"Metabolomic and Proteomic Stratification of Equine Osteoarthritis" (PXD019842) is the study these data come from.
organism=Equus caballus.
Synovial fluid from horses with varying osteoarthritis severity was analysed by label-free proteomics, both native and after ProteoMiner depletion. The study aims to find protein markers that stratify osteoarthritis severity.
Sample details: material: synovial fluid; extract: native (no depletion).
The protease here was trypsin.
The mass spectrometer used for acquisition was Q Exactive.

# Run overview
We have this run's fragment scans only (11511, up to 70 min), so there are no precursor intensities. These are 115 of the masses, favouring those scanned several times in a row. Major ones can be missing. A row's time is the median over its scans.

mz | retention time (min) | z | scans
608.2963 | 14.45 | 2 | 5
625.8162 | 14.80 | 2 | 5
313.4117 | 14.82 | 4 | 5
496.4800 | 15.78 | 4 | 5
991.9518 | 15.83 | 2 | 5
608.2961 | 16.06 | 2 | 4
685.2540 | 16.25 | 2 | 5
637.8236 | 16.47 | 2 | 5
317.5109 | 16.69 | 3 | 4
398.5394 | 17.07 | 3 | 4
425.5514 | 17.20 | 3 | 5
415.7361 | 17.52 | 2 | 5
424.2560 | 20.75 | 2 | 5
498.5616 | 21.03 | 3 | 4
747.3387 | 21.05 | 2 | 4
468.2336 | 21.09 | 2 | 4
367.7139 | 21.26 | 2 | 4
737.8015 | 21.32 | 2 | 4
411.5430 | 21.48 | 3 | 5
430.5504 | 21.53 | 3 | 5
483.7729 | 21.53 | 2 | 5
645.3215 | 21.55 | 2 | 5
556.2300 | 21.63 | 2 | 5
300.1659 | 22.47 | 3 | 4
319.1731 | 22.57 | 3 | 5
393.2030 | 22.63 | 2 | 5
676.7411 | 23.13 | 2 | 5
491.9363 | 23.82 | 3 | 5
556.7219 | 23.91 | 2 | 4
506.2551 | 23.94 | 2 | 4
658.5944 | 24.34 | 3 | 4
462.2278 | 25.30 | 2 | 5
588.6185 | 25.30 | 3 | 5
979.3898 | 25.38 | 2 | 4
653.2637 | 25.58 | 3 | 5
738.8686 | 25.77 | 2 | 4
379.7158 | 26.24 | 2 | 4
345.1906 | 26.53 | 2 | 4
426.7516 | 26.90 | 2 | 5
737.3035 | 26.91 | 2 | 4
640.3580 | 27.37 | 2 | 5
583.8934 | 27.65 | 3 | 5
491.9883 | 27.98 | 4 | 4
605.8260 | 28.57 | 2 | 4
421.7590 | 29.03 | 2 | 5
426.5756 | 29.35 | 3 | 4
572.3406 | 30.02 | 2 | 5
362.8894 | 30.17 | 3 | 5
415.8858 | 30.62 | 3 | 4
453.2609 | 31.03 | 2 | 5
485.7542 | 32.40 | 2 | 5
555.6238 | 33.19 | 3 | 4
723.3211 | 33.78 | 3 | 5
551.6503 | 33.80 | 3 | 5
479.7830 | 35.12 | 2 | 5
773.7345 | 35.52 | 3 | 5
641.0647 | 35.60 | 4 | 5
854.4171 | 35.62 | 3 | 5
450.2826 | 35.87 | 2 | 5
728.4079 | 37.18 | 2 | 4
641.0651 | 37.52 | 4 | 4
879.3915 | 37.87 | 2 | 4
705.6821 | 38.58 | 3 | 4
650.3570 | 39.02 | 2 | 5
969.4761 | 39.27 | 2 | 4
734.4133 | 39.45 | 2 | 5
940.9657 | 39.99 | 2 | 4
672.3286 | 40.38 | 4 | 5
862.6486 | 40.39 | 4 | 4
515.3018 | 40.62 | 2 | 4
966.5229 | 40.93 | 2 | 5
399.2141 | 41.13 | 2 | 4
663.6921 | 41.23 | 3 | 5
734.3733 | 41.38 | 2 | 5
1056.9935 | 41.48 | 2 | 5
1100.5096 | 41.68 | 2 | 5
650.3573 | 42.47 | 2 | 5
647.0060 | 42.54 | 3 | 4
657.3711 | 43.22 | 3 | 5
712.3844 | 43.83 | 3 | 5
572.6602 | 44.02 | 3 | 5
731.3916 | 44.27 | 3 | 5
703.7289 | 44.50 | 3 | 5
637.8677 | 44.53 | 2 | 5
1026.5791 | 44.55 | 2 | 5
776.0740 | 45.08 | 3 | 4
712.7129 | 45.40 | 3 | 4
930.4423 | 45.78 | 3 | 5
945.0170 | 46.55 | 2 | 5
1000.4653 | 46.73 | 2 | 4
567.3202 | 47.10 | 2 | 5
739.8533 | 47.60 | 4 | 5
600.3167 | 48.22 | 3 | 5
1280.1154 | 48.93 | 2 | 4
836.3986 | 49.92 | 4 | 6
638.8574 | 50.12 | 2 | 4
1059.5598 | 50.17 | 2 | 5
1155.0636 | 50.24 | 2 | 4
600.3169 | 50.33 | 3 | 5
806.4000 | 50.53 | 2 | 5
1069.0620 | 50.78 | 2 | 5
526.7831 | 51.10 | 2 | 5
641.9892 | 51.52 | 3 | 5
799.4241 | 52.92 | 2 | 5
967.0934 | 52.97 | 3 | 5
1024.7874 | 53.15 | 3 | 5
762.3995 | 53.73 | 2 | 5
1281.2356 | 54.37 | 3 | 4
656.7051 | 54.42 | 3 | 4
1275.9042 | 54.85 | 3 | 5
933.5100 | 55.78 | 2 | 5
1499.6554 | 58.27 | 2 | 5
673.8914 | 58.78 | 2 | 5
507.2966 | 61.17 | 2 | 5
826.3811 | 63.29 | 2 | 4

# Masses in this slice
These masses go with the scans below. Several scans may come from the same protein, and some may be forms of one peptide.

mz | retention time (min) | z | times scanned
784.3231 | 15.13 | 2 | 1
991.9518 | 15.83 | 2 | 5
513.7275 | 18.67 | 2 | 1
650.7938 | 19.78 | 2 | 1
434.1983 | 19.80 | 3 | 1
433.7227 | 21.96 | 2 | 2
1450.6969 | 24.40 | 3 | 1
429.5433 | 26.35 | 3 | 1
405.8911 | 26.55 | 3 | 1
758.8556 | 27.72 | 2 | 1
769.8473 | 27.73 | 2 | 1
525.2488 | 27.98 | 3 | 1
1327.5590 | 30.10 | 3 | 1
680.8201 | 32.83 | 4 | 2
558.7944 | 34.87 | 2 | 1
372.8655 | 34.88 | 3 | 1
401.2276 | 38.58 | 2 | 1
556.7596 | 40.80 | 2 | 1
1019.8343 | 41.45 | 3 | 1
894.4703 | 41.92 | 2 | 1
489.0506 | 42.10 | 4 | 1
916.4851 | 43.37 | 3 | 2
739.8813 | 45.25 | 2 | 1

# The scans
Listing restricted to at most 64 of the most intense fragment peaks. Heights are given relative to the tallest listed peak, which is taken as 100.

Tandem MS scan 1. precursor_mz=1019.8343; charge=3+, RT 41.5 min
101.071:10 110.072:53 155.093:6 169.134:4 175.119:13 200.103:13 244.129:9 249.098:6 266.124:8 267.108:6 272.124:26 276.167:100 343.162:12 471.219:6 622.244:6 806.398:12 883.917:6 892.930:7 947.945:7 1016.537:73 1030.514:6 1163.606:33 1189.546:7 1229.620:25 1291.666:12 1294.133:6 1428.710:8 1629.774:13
What it could be: {"DGVAQEPVQVGSPTIEHQFPLGAVTSDTR, carrying a sodium ion in place of a proton (+21.982 Da) at an undetermined site": "40%", "other": "60%"}
Identified fragments: 101.07: immonium Q, 110.07: immonium H, 175.12: y1, 200.10: int AQ, 244.13: a3, 249.10: int EH-H2O, 266.12: int HQ, 267.11: int EH, 272.12: b3, 276.17: y2, 343.16: b4, 471.22: b5, 622.24: b6, 806.40: y8, 883.92: b17^2+, 947.95: b18^2+, 1016.54: y10, 1163.61: y11, 1189.55: b12, 1291.67: y12, 1294.13: y24^2+, 1629.77: b16

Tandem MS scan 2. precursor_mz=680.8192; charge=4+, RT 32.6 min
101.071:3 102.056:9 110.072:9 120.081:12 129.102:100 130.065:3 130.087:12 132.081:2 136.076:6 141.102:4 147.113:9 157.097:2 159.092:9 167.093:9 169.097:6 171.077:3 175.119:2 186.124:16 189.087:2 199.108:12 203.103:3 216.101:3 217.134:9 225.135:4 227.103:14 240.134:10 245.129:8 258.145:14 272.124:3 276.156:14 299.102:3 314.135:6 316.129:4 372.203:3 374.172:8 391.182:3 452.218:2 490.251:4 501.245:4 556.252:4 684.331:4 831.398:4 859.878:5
What it could be: {"GKWEKPFEPESTTEQDFH(cam)VDEK": "40%", "other": "60%"}
Identified fragments: 101.07: immonium Q, 102.06: immonium E, 110.07: immonium H, 120.08: immonium F, 129.10: y1-H2O, 130.09: y1-NH3, 147.11: y1, 159.09: immonium W, 169.10: b2-NH3, 186.12: b2, 258.15: y2-H2O, 276.16: y2, 314.14: int PES, 372.20: b3, 374.17: int PFE, 391.18: y3, 490.25: y4, 501.25: b4, 556.25: int DFH(cam)V, 684.33: y5, 831.40: y6, 859.88: y14^2+

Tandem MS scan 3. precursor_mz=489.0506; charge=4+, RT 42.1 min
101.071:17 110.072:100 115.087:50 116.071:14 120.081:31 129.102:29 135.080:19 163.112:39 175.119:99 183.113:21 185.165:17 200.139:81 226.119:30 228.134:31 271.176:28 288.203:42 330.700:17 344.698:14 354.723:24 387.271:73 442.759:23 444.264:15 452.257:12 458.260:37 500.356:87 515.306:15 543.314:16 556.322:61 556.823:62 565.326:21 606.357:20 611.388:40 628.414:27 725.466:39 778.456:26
What it could be: {"NLSPRPIHLTVPQLVLR": "99%"}
Identified fragments: 101.07: immonium Q, 110.07: immonium H, 175.12: y1, 200.14: a2, 226.12: int PQ, 228.13: b2, 271.18: y2-NH3, 288.20: y2, 354.72: y6-NH3^2+, 387.27: y3, 458.26: b8^2+, 500.36: y4, 556.32: b10-H2O^2+, 556.82: b10-H2O^2+ iso1, 565.33: b10^2+, 611.39: y5-NH3, 628.41: y5, 725.47: y6, 778.46: b7

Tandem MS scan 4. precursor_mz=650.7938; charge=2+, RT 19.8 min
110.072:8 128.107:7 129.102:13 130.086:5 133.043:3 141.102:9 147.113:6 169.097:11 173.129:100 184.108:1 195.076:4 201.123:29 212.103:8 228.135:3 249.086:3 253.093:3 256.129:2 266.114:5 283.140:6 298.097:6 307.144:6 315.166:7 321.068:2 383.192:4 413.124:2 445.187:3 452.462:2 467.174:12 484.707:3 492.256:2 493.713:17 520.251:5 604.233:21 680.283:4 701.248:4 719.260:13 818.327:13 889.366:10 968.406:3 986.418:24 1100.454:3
What it could be: {"SINPAVDHC(cam)C(cam)K": "99%"}
Identified fragments: 110.07: immonium H, 129.10: y1-H2O, 130.09: y1-NH3, 133.04: immonium C(cam), 141.10: int PA-CO, 147.11: y1, 169.10: int PA, 173.13: a2, 184.11: int NP-CO, 201.12: b2, 212.10: int NP, 228.14: int IN, 253.09: int DH, 283.14: int NPA, 298.10: int HC(cam), 307.14: y2, 315.17: b3, 321.07: int C(cam)C(cam), 383.19: int PAVD, 413.12: int DHC(cam), 445.19: y7^2+, 467.17: y3, 484.71: y8-H2O^2+, 493.71: y8^2+, 520.25: int PAVDH, 604.23: y4, 680.28: int PAVDHC(cam), 701.25: y5-H2O, 719.26: y5, 818.33: y6, 889.37: y7, 968.41: y8-H2O, 986.42: y8, 1100.45: y9

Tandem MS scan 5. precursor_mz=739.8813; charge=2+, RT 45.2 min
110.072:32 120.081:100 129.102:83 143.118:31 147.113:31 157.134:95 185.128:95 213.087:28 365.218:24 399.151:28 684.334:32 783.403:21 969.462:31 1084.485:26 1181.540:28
What it could be: {"AILPDGEVFGDFAK": "99%"}
Identified fragments: 120.08: immonium F, 129.10: y1-H2O, 147.11: y1, 157.13: a2, 185.13: b2, 213.09: int PD, 365.22: y3, 399.15: int PDGE, 684.33: y6, 783.40: y7, 969.46: y9, 1084.49: y10, 1181.54: y11

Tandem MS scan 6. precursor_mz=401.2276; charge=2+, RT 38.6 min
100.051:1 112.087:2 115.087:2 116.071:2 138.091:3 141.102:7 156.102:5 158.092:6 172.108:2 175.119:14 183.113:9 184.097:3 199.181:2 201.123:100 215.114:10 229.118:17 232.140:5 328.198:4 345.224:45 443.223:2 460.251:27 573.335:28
What it could be: {"DLLDIGR": "99%"}
Identified fragments: 112.09: immonium R-NH3, 158.09: y1-NH3, 175.12: y1, 201.12: a2, 215.11: y2-NH3, 229.12: b2, 232.14: y2, 328.20: y3-NH3, 345.22: y3, 443.22: y4-NH3, 460.25: y4, 573.34: y5

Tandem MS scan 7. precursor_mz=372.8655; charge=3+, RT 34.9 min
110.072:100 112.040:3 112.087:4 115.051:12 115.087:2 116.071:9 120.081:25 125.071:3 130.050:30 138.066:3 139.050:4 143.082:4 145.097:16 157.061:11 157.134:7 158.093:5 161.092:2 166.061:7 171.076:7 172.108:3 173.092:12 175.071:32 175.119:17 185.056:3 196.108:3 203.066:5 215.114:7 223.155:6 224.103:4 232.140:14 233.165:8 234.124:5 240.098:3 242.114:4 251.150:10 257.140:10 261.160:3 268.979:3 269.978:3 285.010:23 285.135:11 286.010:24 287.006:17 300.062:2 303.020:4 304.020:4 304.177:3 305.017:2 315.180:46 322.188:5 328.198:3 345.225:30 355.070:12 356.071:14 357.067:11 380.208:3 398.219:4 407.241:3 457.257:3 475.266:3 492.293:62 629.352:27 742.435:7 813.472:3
What it could be: {"DSTALHFLGR": "99%"}
Identified fragments: 110.07: immonium H, 112.09: immonium R-NH3, 120.08: immonium F, 145.10: int TA-CO, 158.09: y1-NH3, 173.09: int TA, 175.07: a2, 175.12: y1, 185.06: b2-H2O, 203.07: b2, 215.11: y2-NH3, 223.16: int LH-CO, 232.14: y2, 233.17: int FL-CO, 251.15: int LH, 257.14: int HF-CO, 261.16: int FL, 285.14: int HF, 315.18: y5^2+, 322.19: int ALH, 328.20: y3-NH3, 345.23: y3, 398.22: int LHF, 407.24: y7^2+, 475.27: y4-NH3, 492.29: y4, 629.35: y5, 742.44: y6, 813.47: y7

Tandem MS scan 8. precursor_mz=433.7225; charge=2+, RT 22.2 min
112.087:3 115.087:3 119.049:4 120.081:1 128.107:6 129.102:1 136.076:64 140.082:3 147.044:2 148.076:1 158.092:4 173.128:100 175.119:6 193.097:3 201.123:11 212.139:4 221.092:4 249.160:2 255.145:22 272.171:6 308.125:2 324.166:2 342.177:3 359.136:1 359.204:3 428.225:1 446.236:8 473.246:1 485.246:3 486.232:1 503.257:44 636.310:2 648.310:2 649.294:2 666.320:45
What it could be: {"SLYGSSPR": "99%"}
Identified fragments: 112.09: immonium R-NH3, 136.08: immonium Y, 158.09: y1-NH3, 173.13: a2, 175.12: y1, 193.10: int YG-CO, 201.12: b2, 221.09: int YG, 255.15: y2-NH3, 272.17: y2, 308.13: int YGS, 342.18: y3-NH3, 359.20: y3, 428.23: y4-H2O, 446.24: y4, 485.25: y5-H2O, 486.23: y5-NH3, 503.26: y5, 648.31: y6-H2O, 649.29: y6-NH3, 666.32: y6

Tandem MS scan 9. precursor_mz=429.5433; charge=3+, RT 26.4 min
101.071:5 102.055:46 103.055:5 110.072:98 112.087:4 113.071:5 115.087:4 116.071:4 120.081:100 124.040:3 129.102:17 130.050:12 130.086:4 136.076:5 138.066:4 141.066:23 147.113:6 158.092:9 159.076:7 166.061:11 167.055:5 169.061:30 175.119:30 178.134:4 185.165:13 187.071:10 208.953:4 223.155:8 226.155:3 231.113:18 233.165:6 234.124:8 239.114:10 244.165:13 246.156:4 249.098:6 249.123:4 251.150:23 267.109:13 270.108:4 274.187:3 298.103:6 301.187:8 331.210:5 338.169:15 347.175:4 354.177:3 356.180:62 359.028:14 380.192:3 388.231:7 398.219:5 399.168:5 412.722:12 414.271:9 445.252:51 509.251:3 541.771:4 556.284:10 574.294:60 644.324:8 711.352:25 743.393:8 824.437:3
What it could be: {"EGEFLHEGGGVR": "99%"}
Identified fragments: 102.06: a1, 110.07: immonium H, 112.09: immonium R-NH3, 120.08: immonium F, 158.09: y1-NH3, 159.08: a2, 169.06: b2-H2O, 175.12: y1, 187.07: b2, 223.16: int LH-CO, 239.11: int HE-CO, 249.10: int HE-H2O, 251.15: int LH, 267.11: int HE, 274.19: y2, 298.10: b3-H2O, 331.21: y3, 347.18: y7-H2O^2+, 356.18: y7^2+, 380.19: int LHE, 388.23: y4, 398.22: int FLH, 412.72: y8^2+, 445.25: y5, 541.77: y10-H2O^2+, 556.28: y6-H2O, 574.29: y6, 711.35: y7, 824.44: y8

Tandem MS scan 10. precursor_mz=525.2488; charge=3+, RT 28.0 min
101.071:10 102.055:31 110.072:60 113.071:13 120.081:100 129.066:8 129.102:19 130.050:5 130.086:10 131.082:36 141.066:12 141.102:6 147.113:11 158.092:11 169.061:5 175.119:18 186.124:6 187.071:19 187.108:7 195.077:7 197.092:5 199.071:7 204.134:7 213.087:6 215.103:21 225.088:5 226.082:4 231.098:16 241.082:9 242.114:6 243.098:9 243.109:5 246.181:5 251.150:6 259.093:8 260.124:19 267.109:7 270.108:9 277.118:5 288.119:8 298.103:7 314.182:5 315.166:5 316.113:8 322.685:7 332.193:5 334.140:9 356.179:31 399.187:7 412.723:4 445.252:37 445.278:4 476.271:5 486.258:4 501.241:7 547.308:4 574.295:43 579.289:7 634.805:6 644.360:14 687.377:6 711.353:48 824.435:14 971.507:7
Against scan 9, this peptide measures about 287.12 Da heavier. The peaks in common include that scan's y1, y5, y6, y7, y7^2+, y8 and y8^2+.
What it could be: {"GTEEGEFLHEGGGVR": "99%"}
Identified fragments: 102.06: immonium E, 110.07: immonium H, 120.08: immonium F, 131.08: a2, 141.07: b2-H2O, 158.09: y1-NH3, 169.06: int EG-H2O, 175.12: y1, 187.07: int EG, 213.09: int TE-H2O, 231.10: int TE, 241.08: int EE-H2O, 251.15: int LH, 259.09: int EE, 260.12: a3, 267.11: int HE, 270.11: b3-H2O, 277.12: int EF, 288.12: b3, 298.10: int EEG-H2O, 314.18: y3-NH3, 316.11: int EEG, 334.14: int GEF, 356.18: y7^2+, 412.72: y8^2+, 445.25: y5, 486.26: y9^2+, 574.30: y6, 579.29: y11^2+, 634.81: y12-H2O^2+, 711.35: y7, 824.44: y8, 971.51: y9

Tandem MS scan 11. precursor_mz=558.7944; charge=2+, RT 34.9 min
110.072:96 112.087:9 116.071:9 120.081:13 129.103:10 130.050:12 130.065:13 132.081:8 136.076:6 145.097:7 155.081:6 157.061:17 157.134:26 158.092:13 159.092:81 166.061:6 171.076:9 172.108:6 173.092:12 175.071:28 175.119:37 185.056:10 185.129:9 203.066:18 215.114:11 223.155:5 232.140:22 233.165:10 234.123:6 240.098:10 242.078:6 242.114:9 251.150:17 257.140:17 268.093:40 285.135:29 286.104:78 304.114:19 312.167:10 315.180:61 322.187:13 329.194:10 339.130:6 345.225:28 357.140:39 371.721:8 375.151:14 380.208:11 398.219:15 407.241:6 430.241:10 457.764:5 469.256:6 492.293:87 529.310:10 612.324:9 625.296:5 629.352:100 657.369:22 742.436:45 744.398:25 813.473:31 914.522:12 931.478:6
Same neutral mass as scan 7, at another charge and at about the same time. Recurring here: scan 7's y2, y3, y4, y5, y5^2+, y6, y7 and y7^2+.
What it could be: {"DSTALHFLGR": "99%"}
Identified fragments: 110.07: immonium H, 112.09: immonium R-NH3, 120.08: immonium F, 145.10: int TA-CO, 155.08: int TA-H2O, 158.09: y1-NH3, 173.09: int TA, 175.07: a2, 175.12: y1, 185.06: b2-H2O, 203.07: b2, 215.11: y2-NH3, 223.16: int LH-CO, 232.14: y2, 251.15: int LH, 257.14: int HF-CO, 285.14: int HF, 286.10: b3-H2O, 304.11: b3, 315.18: y5^2+, 322.19: int ALH, 345.23: y3, 357.14: b4-H2O, 371.72: y6^2+, 375.15: b4, 398.22: int LHF, 407.24: y7^2+, 457.76: y8^2+, 469.26: int ALHF, 492.29: y4, 612.32: y5-NH3, 625.30: b6, 629.35: y5, 742.44: y6, 813.47: y7, 914.52: y8
Probably mixed in: ALWSGAVTPGR, 2+, precursor 557.80. Ions: 185.13: b2, 329.19: y3, 430.24: y4, 529.31: y5, 657.37: y7, 744.40: y8

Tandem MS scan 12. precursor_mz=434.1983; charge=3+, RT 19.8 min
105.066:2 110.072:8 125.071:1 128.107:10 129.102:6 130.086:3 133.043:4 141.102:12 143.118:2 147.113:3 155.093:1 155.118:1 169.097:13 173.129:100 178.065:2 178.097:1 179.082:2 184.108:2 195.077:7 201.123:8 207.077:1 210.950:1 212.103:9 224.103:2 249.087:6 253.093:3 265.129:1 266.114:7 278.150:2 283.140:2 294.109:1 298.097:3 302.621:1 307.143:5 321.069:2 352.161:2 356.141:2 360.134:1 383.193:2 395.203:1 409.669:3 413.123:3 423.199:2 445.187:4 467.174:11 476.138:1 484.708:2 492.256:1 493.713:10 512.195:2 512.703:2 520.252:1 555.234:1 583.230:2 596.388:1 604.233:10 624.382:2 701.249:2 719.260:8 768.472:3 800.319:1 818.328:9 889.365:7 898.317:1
Same neutral mass as scan 4, at another charge and at about the same time. The peaks in common include that scan's y2, y3, y4, y5, y6, y7, y7^2+ and y8^2+.
What it could be: {"SINPAVDHC(cam)C(cam)K": "99%"}
Identified fragments: 110.07: immonium H, 129.10: y1-H2O, 130.09: y1-NH3, 133.04: immonium C(cam), 141.10: int PA-CO, 147.11: y1, 169.10: int PA, 173.13: a2, 184.11: int NP-CO, 201.12: b2, 212.10: int NP, 253.09: int DH, 283.14: int NPA, 294.11: y4-NH3^2+, 298.10: int HC(cam), 302.62: y4^2+, 307.14: y2, 321.07: int C(cam)C(cam), 352.16: int VDH, 360.13: y5^2+, 383.19: int PAVD, 409.67: y6^2+, 413.12: int DHC(cam), 423.20: int AVDH, 445.19: y7^2+, 467.17: y3, 484.71: y8-H2O^2+, 493.71: y8^2+, 512.20: int VDHC(cam), 520.25: int PAVDH, 604.23: y4, 701.25: y5-H2O, 719.26: y5, 800.32: y6-H2O, 818.33: y6, 889.37: y7

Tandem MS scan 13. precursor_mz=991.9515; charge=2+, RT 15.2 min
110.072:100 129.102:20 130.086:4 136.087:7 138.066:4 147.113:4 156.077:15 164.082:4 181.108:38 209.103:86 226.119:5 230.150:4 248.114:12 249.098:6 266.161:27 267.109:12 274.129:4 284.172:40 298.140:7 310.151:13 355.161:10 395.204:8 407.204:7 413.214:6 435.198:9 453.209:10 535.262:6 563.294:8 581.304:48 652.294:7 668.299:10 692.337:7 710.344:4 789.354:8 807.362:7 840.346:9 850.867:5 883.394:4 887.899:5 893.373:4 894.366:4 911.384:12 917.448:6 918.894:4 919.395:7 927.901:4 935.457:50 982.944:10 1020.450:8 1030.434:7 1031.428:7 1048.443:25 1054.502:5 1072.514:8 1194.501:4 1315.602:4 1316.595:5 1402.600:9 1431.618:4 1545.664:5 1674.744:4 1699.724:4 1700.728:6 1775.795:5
What it could be: {"HATKDDNEHPQEPAEHK": "99%"}
Identified fragments: 110.07: immonium H, 129.10: y1-H2O, 130.09: y1-NH3, 147.11: y1, 181.11: a2, 209.10: b2, 226.12: int PQ, 230.15: int TK, 249.10: int EH-H2O, 266.16: y2-H2O, 267.11: int EH, 284.17: y2, 298.14: int EPA, 310.15: b3, 355.16: int PQE, 395.20: y3-H2O, 413.21: y3, 435.20: int PAEH, 535.26: b5-H2O, 563.29: y5-H2O, 581.30: y5, 652.29: int PQEPAE, 668.30: b6, 692.34: y6-H2O, 710.34: y6, 883.39: a8, 887.90: y15^2+, 893.37: b8-H2O, 894.37: b8-NH3, 911.38: b8, 917.45: y8-H2O, 918.89: b16^2+, 919.40: b16^2+ iso1, 935.46: y8, 982.94: p-H2O^2+, 1020.45: a9, 1030.43: b9-H2O, 1048.44: b9, 1054.50: y9-H2O, 1072.51: y9, 1315.60: y11, 1316.60: y11 iso1, 1402.60: b12, 1545.66: y13, 1699.72: b15, 1700.73: b15 iso1

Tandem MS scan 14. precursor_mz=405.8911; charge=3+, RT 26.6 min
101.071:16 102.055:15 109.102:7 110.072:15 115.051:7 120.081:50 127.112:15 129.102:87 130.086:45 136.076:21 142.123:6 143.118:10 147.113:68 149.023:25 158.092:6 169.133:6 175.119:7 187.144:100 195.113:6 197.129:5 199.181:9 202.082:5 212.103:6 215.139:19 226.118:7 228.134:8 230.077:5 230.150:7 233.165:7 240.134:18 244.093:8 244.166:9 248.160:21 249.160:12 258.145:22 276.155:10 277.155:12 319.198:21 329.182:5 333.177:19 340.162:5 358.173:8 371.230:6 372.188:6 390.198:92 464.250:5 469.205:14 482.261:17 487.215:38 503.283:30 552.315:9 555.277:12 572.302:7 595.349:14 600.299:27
What it could be: {"KNEDLLNEIK": "98%"}
Identified fragments: 102.06: immonium E, 129.10: y1-H2O, 130.09: y1-NH3, 147.11: y1, 226.12: b2-NH3, 371.23: y3-H2O, 372.19: b3, 469.21: b4-H2O, 487.22: b4, 503.28: y4, 572.30: a5, 600.30: b5

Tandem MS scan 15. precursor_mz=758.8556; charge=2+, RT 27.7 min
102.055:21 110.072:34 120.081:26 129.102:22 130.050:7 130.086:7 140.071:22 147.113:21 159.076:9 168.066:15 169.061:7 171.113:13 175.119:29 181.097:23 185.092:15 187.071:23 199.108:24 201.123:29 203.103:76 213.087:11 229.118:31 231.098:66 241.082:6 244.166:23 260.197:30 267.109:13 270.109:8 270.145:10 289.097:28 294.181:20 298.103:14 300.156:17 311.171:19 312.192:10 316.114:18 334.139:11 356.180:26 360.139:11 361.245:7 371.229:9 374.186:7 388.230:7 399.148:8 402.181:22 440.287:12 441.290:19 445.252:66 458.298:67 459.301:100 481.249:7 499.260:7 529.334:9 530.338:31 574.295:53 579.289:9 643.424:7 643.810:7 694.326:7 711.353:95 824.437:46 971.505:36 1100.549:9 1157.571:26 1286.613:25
Against scan 10, the neutral mass is about 57.03 Da lighter. Recurring here: scan 10's y1, y5, y6, y7, y7^2+, y8, y9 and y11^2+. Moved by the same mass: scan 10's b3 to 231.10 (b2 here).
What it could be: {"TEEGEFLHEGGGVR": "99%"}
Identified fragments: 102.06: immonium E, 110.07: immonium H, 120.08: immonium F, 159.08: int EG-CO, 169.06: int EG-H2O, 175.12: y1, 187.07: int EG, 203.10: a2, 213.09: b2-H2O, 231.10: b2, 267.11: int HE, 298.10: int EEG-H2O, 316.11: int EEG, 334.14: int GEF, 356.18: y7^2+, 360.14: b3, 388.23: y4, 399.15: b4-H2O, 445.25: y5, 574.30: y6, 579.29: y11^2+, 643.81: y12^2+, 694.33: y7-NH3, 711.35: y7, 824.44: y8, 971.51: y9, 1100.55: y10, 1157.57: y11, 1286.61: y12

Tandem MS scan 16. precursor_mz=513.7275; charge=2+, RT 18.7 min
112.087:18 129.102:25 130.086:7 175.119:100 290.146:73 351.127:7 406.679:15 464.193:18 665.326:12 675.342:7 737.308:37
What it could be: no confident match

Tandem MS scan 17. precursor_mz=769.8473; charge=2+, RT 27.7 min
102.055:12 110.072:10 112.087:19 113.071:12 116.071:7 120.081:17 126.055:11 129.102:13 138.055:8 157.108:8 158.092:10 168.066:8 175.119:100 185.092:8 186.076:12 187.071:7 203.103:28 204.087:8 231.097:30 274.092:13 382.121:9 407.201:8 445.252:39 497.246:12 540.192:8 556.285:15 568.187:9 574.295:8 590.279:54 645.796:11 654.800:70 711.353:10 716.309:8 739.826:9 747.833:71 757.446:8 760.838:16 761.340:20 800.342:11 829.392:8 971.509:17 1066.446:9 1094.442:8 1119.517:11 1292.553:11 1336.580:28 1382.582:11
Against scan 15, the neutral mass is about 21.98 Da heavier. Recurring here: scan 15's b2, y1, y5, y6, y7 and y9. Shifted by that mass, divided by the ion's charge: that scan's b3 to 382.12, y12^2+ to 654.80.
What it could be: {"TEEGEFLHEGGGVR and a sodium ion in place of a proton (+21.982 Da), position not fixed by the fragments": "90%"}
Identified fragments: 102.06: immonium E, 110.07: immonium H, 112.09: immonium R-NH3, 120.08: immonium F, 157.11: y1-H2O, 158.09: y1-NH3, 175.12: y1, 187.07: int GE, 203.10: a2, 231.10: b2, 382.12: b3, 445.25: y5, 540.19: a5, 556.29: y6-H2O, 568.19: b5, 574.30: y6, 645.80: y12-H2O^2+, 654.80: y12^2+, 711.35: y7, 760.84: p-H2O^2+, 761.34: p-H2O^2+ iso1, 971.51: y9, 1066.45: a9, 1094.44: b9

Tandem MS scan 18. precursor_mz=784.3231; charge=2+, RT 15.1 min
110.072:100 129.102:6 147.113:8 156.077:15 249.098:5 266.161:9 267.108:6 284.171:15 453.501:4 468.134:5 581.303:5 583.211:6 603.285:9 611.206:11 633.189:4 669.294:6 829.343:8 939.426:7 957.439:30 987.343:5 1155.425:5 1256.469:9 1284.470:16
Compared with scan 13, the neutral mass is about 415.26 Da lighter. The peaks in common include that scan's y1, y2 and y5. Shifted by that mass: scan 13's b12 to 987.34 (b8 here), b15 to 1284.47 (b11 here).
What it could be: {"DDNEHPQEPAEHK and a sodium ion in place of a proton (+21.982 Da), position not fixed by the fragments": "90%"}
Identified fragments: 110.07: immonium H, 129.10: y1-H2O, 147.11: y1, 249.10: int EH-H2O, 266.16: y2-H2O, 267.11: int EH, 284.17: y2, 581.30: y5, 583.21: a5, 611.21: b5, 669.29: y11^2+, 939.43: y8-H2O, 957.44: y8, 987.34: b8, 1155.43: b10, 1284.47: b11

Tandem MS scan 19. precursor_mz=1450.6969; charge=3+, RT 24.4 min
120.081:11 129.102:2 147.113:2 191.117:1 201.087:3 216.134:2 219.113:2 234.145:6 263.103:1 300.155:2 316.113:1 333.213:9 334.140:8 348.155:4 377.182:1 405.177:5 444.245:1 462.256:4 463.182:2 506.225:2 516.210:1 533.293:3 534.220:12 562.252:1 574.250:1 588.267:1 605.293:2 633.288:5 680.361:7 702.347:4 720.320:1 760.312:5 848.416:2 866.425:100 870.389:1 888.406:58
What it could be: {"EVASGTQSQVGEDEAVPEPKEISPVPSTFQPQEENKEHSK picked at isotope +1": "55%", "other": "45%"}
Identified fragments: 120.08: immonium F, 129.10: y1-H2O, 147.11: y1, 216.13: y2-H2O, 234.15: y2, 300.16: b3, 316.11: int DEA, 377.18: int TFQ, 870.39: b9-H2O, 888.41: b9

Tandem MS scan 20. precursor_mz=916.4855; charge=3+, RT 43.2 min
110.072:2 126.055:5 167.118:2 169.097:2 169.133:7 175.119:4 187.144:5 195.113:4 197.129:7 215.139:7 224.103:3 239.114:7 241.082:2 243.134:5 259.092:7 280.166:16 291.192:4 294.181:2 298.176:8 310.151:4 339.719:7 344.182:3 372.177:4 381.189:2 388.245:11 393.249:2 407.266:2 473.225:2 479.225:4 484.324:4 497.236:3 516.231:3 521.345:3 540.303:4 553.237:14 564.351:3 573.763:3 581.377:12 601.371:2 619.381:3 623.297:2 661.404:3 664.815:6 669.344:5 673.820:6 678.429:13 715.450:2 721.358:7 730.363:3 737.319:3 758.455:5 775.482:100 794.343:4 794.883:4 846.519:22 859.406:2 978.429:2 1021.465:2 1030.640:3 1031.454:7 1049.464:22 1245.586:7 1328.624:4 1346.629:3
What it could be: {"THAAGDPSGPSAPVTIEELAAPPPPVLR": "99%"}
Identified fragments: 110.07: immonium H, 167.12: int PP-CO, 169.10: int AP, 169.13: int PV-CO, 175.12: y1, 187.14: int TI-CO, 195.11: int PP, 197.13: int PV, 215.14: int TI, 239.11: b2, 241.08: int EE-H2O, 243.13: int IE, 259.09: int EE, 280.17: int PVT-H2O, 291.19: y5^2+, 294.18: int PPV, 298.18: int PVT, 310.15: b3, 339.72: y6^2+, 344.18: int TIE, 372.18: int IEE, 381.19: b4, 388.25: y7^2+, 407.27: int PPVL, 473.23: int TIEE, 484.32: y4, 497.24: int PSGPSA, 516.23: b12-H2O^2+, 540.30: int PVTIE, 553.24: b6, 564.35: y5-NH3, 573.76: b13^2+, 581.38: y5, 601.37: int PPPPVL, 623.30: b14^2+, 661.40: y6-NH3, 664.82: b15-H2O^2+, 669.34: int PVTIEE, 673.82: b15^2+, 678.43: y6, 721.36: b16-H2O^2+, 730.36: b16^2+, 737.32: b8, 758.46: y7-NH3, 775.48: y7, 794.34: b9, 794.88: b17^2+, 846.52: y8, 859.41: b18^2+, 978.43: b11, 1021.47: a12, 1030.64: y10, 1031.45: b12-H2O, 1049.46: b12, 1245.59: b14, 1328.62: b15-H2O, 1346.63: b15

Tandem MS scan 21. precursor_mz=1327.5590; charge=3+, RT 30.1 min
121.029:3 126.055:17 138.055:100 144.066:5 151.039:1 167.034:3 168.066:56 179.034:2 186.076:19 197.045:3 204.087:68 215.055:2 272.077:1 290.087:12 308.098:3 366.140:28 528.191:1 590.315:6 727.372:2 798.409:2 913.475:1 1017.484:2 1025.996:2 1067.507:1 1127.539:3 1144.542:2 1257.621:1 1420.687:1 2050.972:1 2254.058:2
What it could be: {"SSLN(HexNAc4Hex5NeuGc1)QTYIC(cam)SVAHPASSTK": "90%"}
Identified fragments: 138.06: ox HexNAc fragment, 144.07: ox HexNAc fragment, 168.07: ox HexNAc-2H2O, 186.08: ox HexNAc-H2O, 204.09: ox HexNAc, 290.09: ox NeuGc-H2O, 308.10: ox NeuGc, 366.14: ox HexHexNAc, 528.19: ox Hex2HexNAc, 590.32: y6, 727.37: y7, 798.41: y8, 1026.00: Y0^2+, 1127.54: Y1^2+, 1144.54: y11, 1257.62: y12, 1420.69: y13, 2050.97: Y0, 2254.06: Y1

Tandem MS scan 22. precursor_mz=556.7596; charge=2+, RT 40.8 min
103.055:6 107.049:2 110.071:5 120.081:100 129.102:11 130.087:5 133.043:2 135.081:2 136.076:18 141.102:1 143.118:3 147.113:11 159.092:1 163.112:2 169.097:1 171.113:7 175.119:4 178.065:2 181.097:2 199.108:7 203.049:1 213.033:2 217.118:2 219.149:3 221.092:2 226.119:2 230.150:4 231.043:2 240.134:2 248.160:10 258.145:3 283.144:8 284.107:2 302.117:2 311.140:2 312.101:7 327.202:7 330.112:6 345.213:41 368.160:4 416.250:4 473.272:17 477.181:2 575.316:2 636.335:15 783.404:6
What it could be: {"C(pyrocam)SVFYGAPTK": "75%", "other": "25%"}
Identified fragments: 120.08: immonium F, 129.10: y1-H2O, 130.09: y1-NH3, 136.08: immonium Y, 141.10: int AP-CO, 147.11: y1, 169.10: int AP, 171.11: int PT-CO, 181.10: int PT-H2O, 199.11: int PT, 203.05: a2, 213.03: b2-H2O, 221.09: int YG, 226.12: int GAP, 230.15: y2-H2O, 231.04: b2, 248.16: y2, 283.14: int FY-CO, 302.12: a3, 311.14: int FY, 312.10: b3-H2O, 327.20: y3-H2O, 330.11: b3, 345.21: y3, 368.16: int FYG, 416.25: y4, 473.27: y5, 477.18: b4, 636.34: y6, 783.40: y7

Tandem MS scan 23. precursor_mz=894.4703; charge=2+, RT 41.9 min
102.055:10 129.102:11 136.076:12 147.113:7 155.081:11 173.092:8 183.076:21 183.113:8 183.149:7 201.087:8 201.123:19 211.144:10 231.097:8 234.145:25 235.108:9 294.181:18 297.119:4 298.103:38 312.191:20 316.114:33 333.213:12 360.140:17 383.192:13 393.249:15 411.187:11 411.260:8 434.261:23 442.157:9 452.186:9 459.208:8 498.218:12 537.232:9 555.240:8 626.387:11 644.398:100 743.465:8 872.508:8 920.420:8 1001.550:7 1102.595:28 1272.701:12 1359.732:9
What it could be: {"EADLSGITEEVPLTVSK": "90%", "QADLSGITEEVPLTVSK picked at isotope +1": "10%"}
More than one sequence is compatible with the scan.
Identified fragments, taking the likeliest candidate: 102.06: a1, 129.10: y1-H2O, 147.11: y1, 173.09: a2, 183.08: b2-H2O, 183.11: int LS-H2O, 183.15: int PL-CO, 201.09: b2, 201.12: int LS, 211.14: int PL, 231.10: int TE, 234.15: y2, 294.18: int PLT-H2O, 298.10: b3-H2O, 312.19: int PLT, 316.11: b3, 333.21: y3, 360.14: int TEE, 411.19: b4-H2O, 411.26: int VPLT, 434.26: y4, 459.21: int TEEV, 498.22: b5-H2O, 555.24: b6-H2O, 626.39: y6-H2O, 644.40: y6, 743.47: y7, 872.51: y8, 1001.55: y9, 1102.60: y10, 1272.70: y12, 1359.73: y13

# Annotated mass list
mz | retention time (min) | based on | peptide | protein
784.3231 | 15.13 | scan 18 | DDNEHPQEPAEHK with a sodium ion in place of a proton (+21.982 Da) (unlocalised) | SERPINA1
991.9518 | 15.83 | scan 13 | HATKDDNEHPQEPAEHK | SERPINA1
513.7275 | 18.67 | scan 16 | unknown | -
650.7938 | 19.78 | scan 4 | SINPAVDHC(cam)C(cam)K | AFM
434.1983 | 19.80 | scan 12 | SINPAVDHC(cam)C(cam)K | AFM
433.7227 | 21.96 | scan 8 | SLYGSSPR | SERPING1
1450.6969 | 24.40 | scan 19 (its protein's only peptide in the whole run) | EVASGTQSQVGEDEAVPEPKEISPVPSTFQPQEENKEHSK picked at isotope +1 (uncertain) | AKAP12, if the peptide is right (rests on one peptide)
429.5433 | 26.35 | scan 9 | EGEFLHEGGGVR | FGA
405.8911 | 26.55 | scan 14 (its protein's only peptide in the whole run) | KNEDLLNEIK | CCSER2 (rests on one peptide)
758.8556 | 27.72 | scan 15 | TEEGEFLHEGGGVR | FGA
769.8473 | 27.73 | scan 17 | TEEGEFLHEGGGVR, carrying a sodium ion in place of a proton (+21.982 Da) at an undetermined site | FGA
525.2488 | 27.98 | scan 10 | GTEEGEFLHEGGGVR | FGA
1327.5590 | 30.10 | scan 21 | SSLN(HexNAc4Hex5NeuGc1)QTYIC(cam)SVAHPASSTK | IGHM
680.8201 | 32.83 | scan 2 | GKWEKPFEPESTTEQDFH(cam)VDEK (only a guess) | SERPINA1, if the peptide is right
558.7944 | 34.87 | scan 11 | DSTALHFLGR | AGT
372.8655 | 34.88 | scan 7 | DSTALHFLGR | AGT
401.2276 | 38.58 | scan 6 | DLLDIGR | CFB
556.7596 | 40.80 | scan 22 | C(pyrocam)SVFYGAPTK (uncertain) | C4a anaphylatoxin (A0A9L0R7H5), if the peptide is right
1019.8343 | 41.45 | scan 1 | DGVAQEPVQVGSPTIEHQFPLGAVTSDTR with a sodium ion in place of a proton (+21.982 Da); the site is not settled (only a guess) | A1BG, if the peptide is right
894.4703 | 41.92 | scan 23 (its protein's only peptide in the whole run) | EADLSGITEEVPLTVSK | Serpin domain-containing protein (A0A9L0RRV2) (rests on one peptide)
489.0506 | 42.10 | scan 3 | NLSPRPIHLTVPQLVLR | AGT
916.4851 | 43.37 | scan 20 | THAAGDPSGPSAPVTIEELAAPPPPVLR | A1BG
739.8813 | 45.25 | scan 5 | AILPDGEVFGDFAK | A2M

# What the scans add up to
- Scans 3, 7 and 11: 2 peptides of Angiotensinogen (AGT, F6W4R2). These scans cover residues 387-403 and 482-491 of its 499 residues.
- Scans 9, 10, 15 and 17: 3 peptides of Fibrinogen alpha chain (FGA, A0A3Q2HTG2). These scans cover residues 18-32 of its 733 residues.
- Scans 13 and 18: 2 peptides of Serpin family A member 1 (SERPINA1, A0A5F5PRE7). These scans cover residues 36-52 of its 462 residues. Scan 2 may belong here too.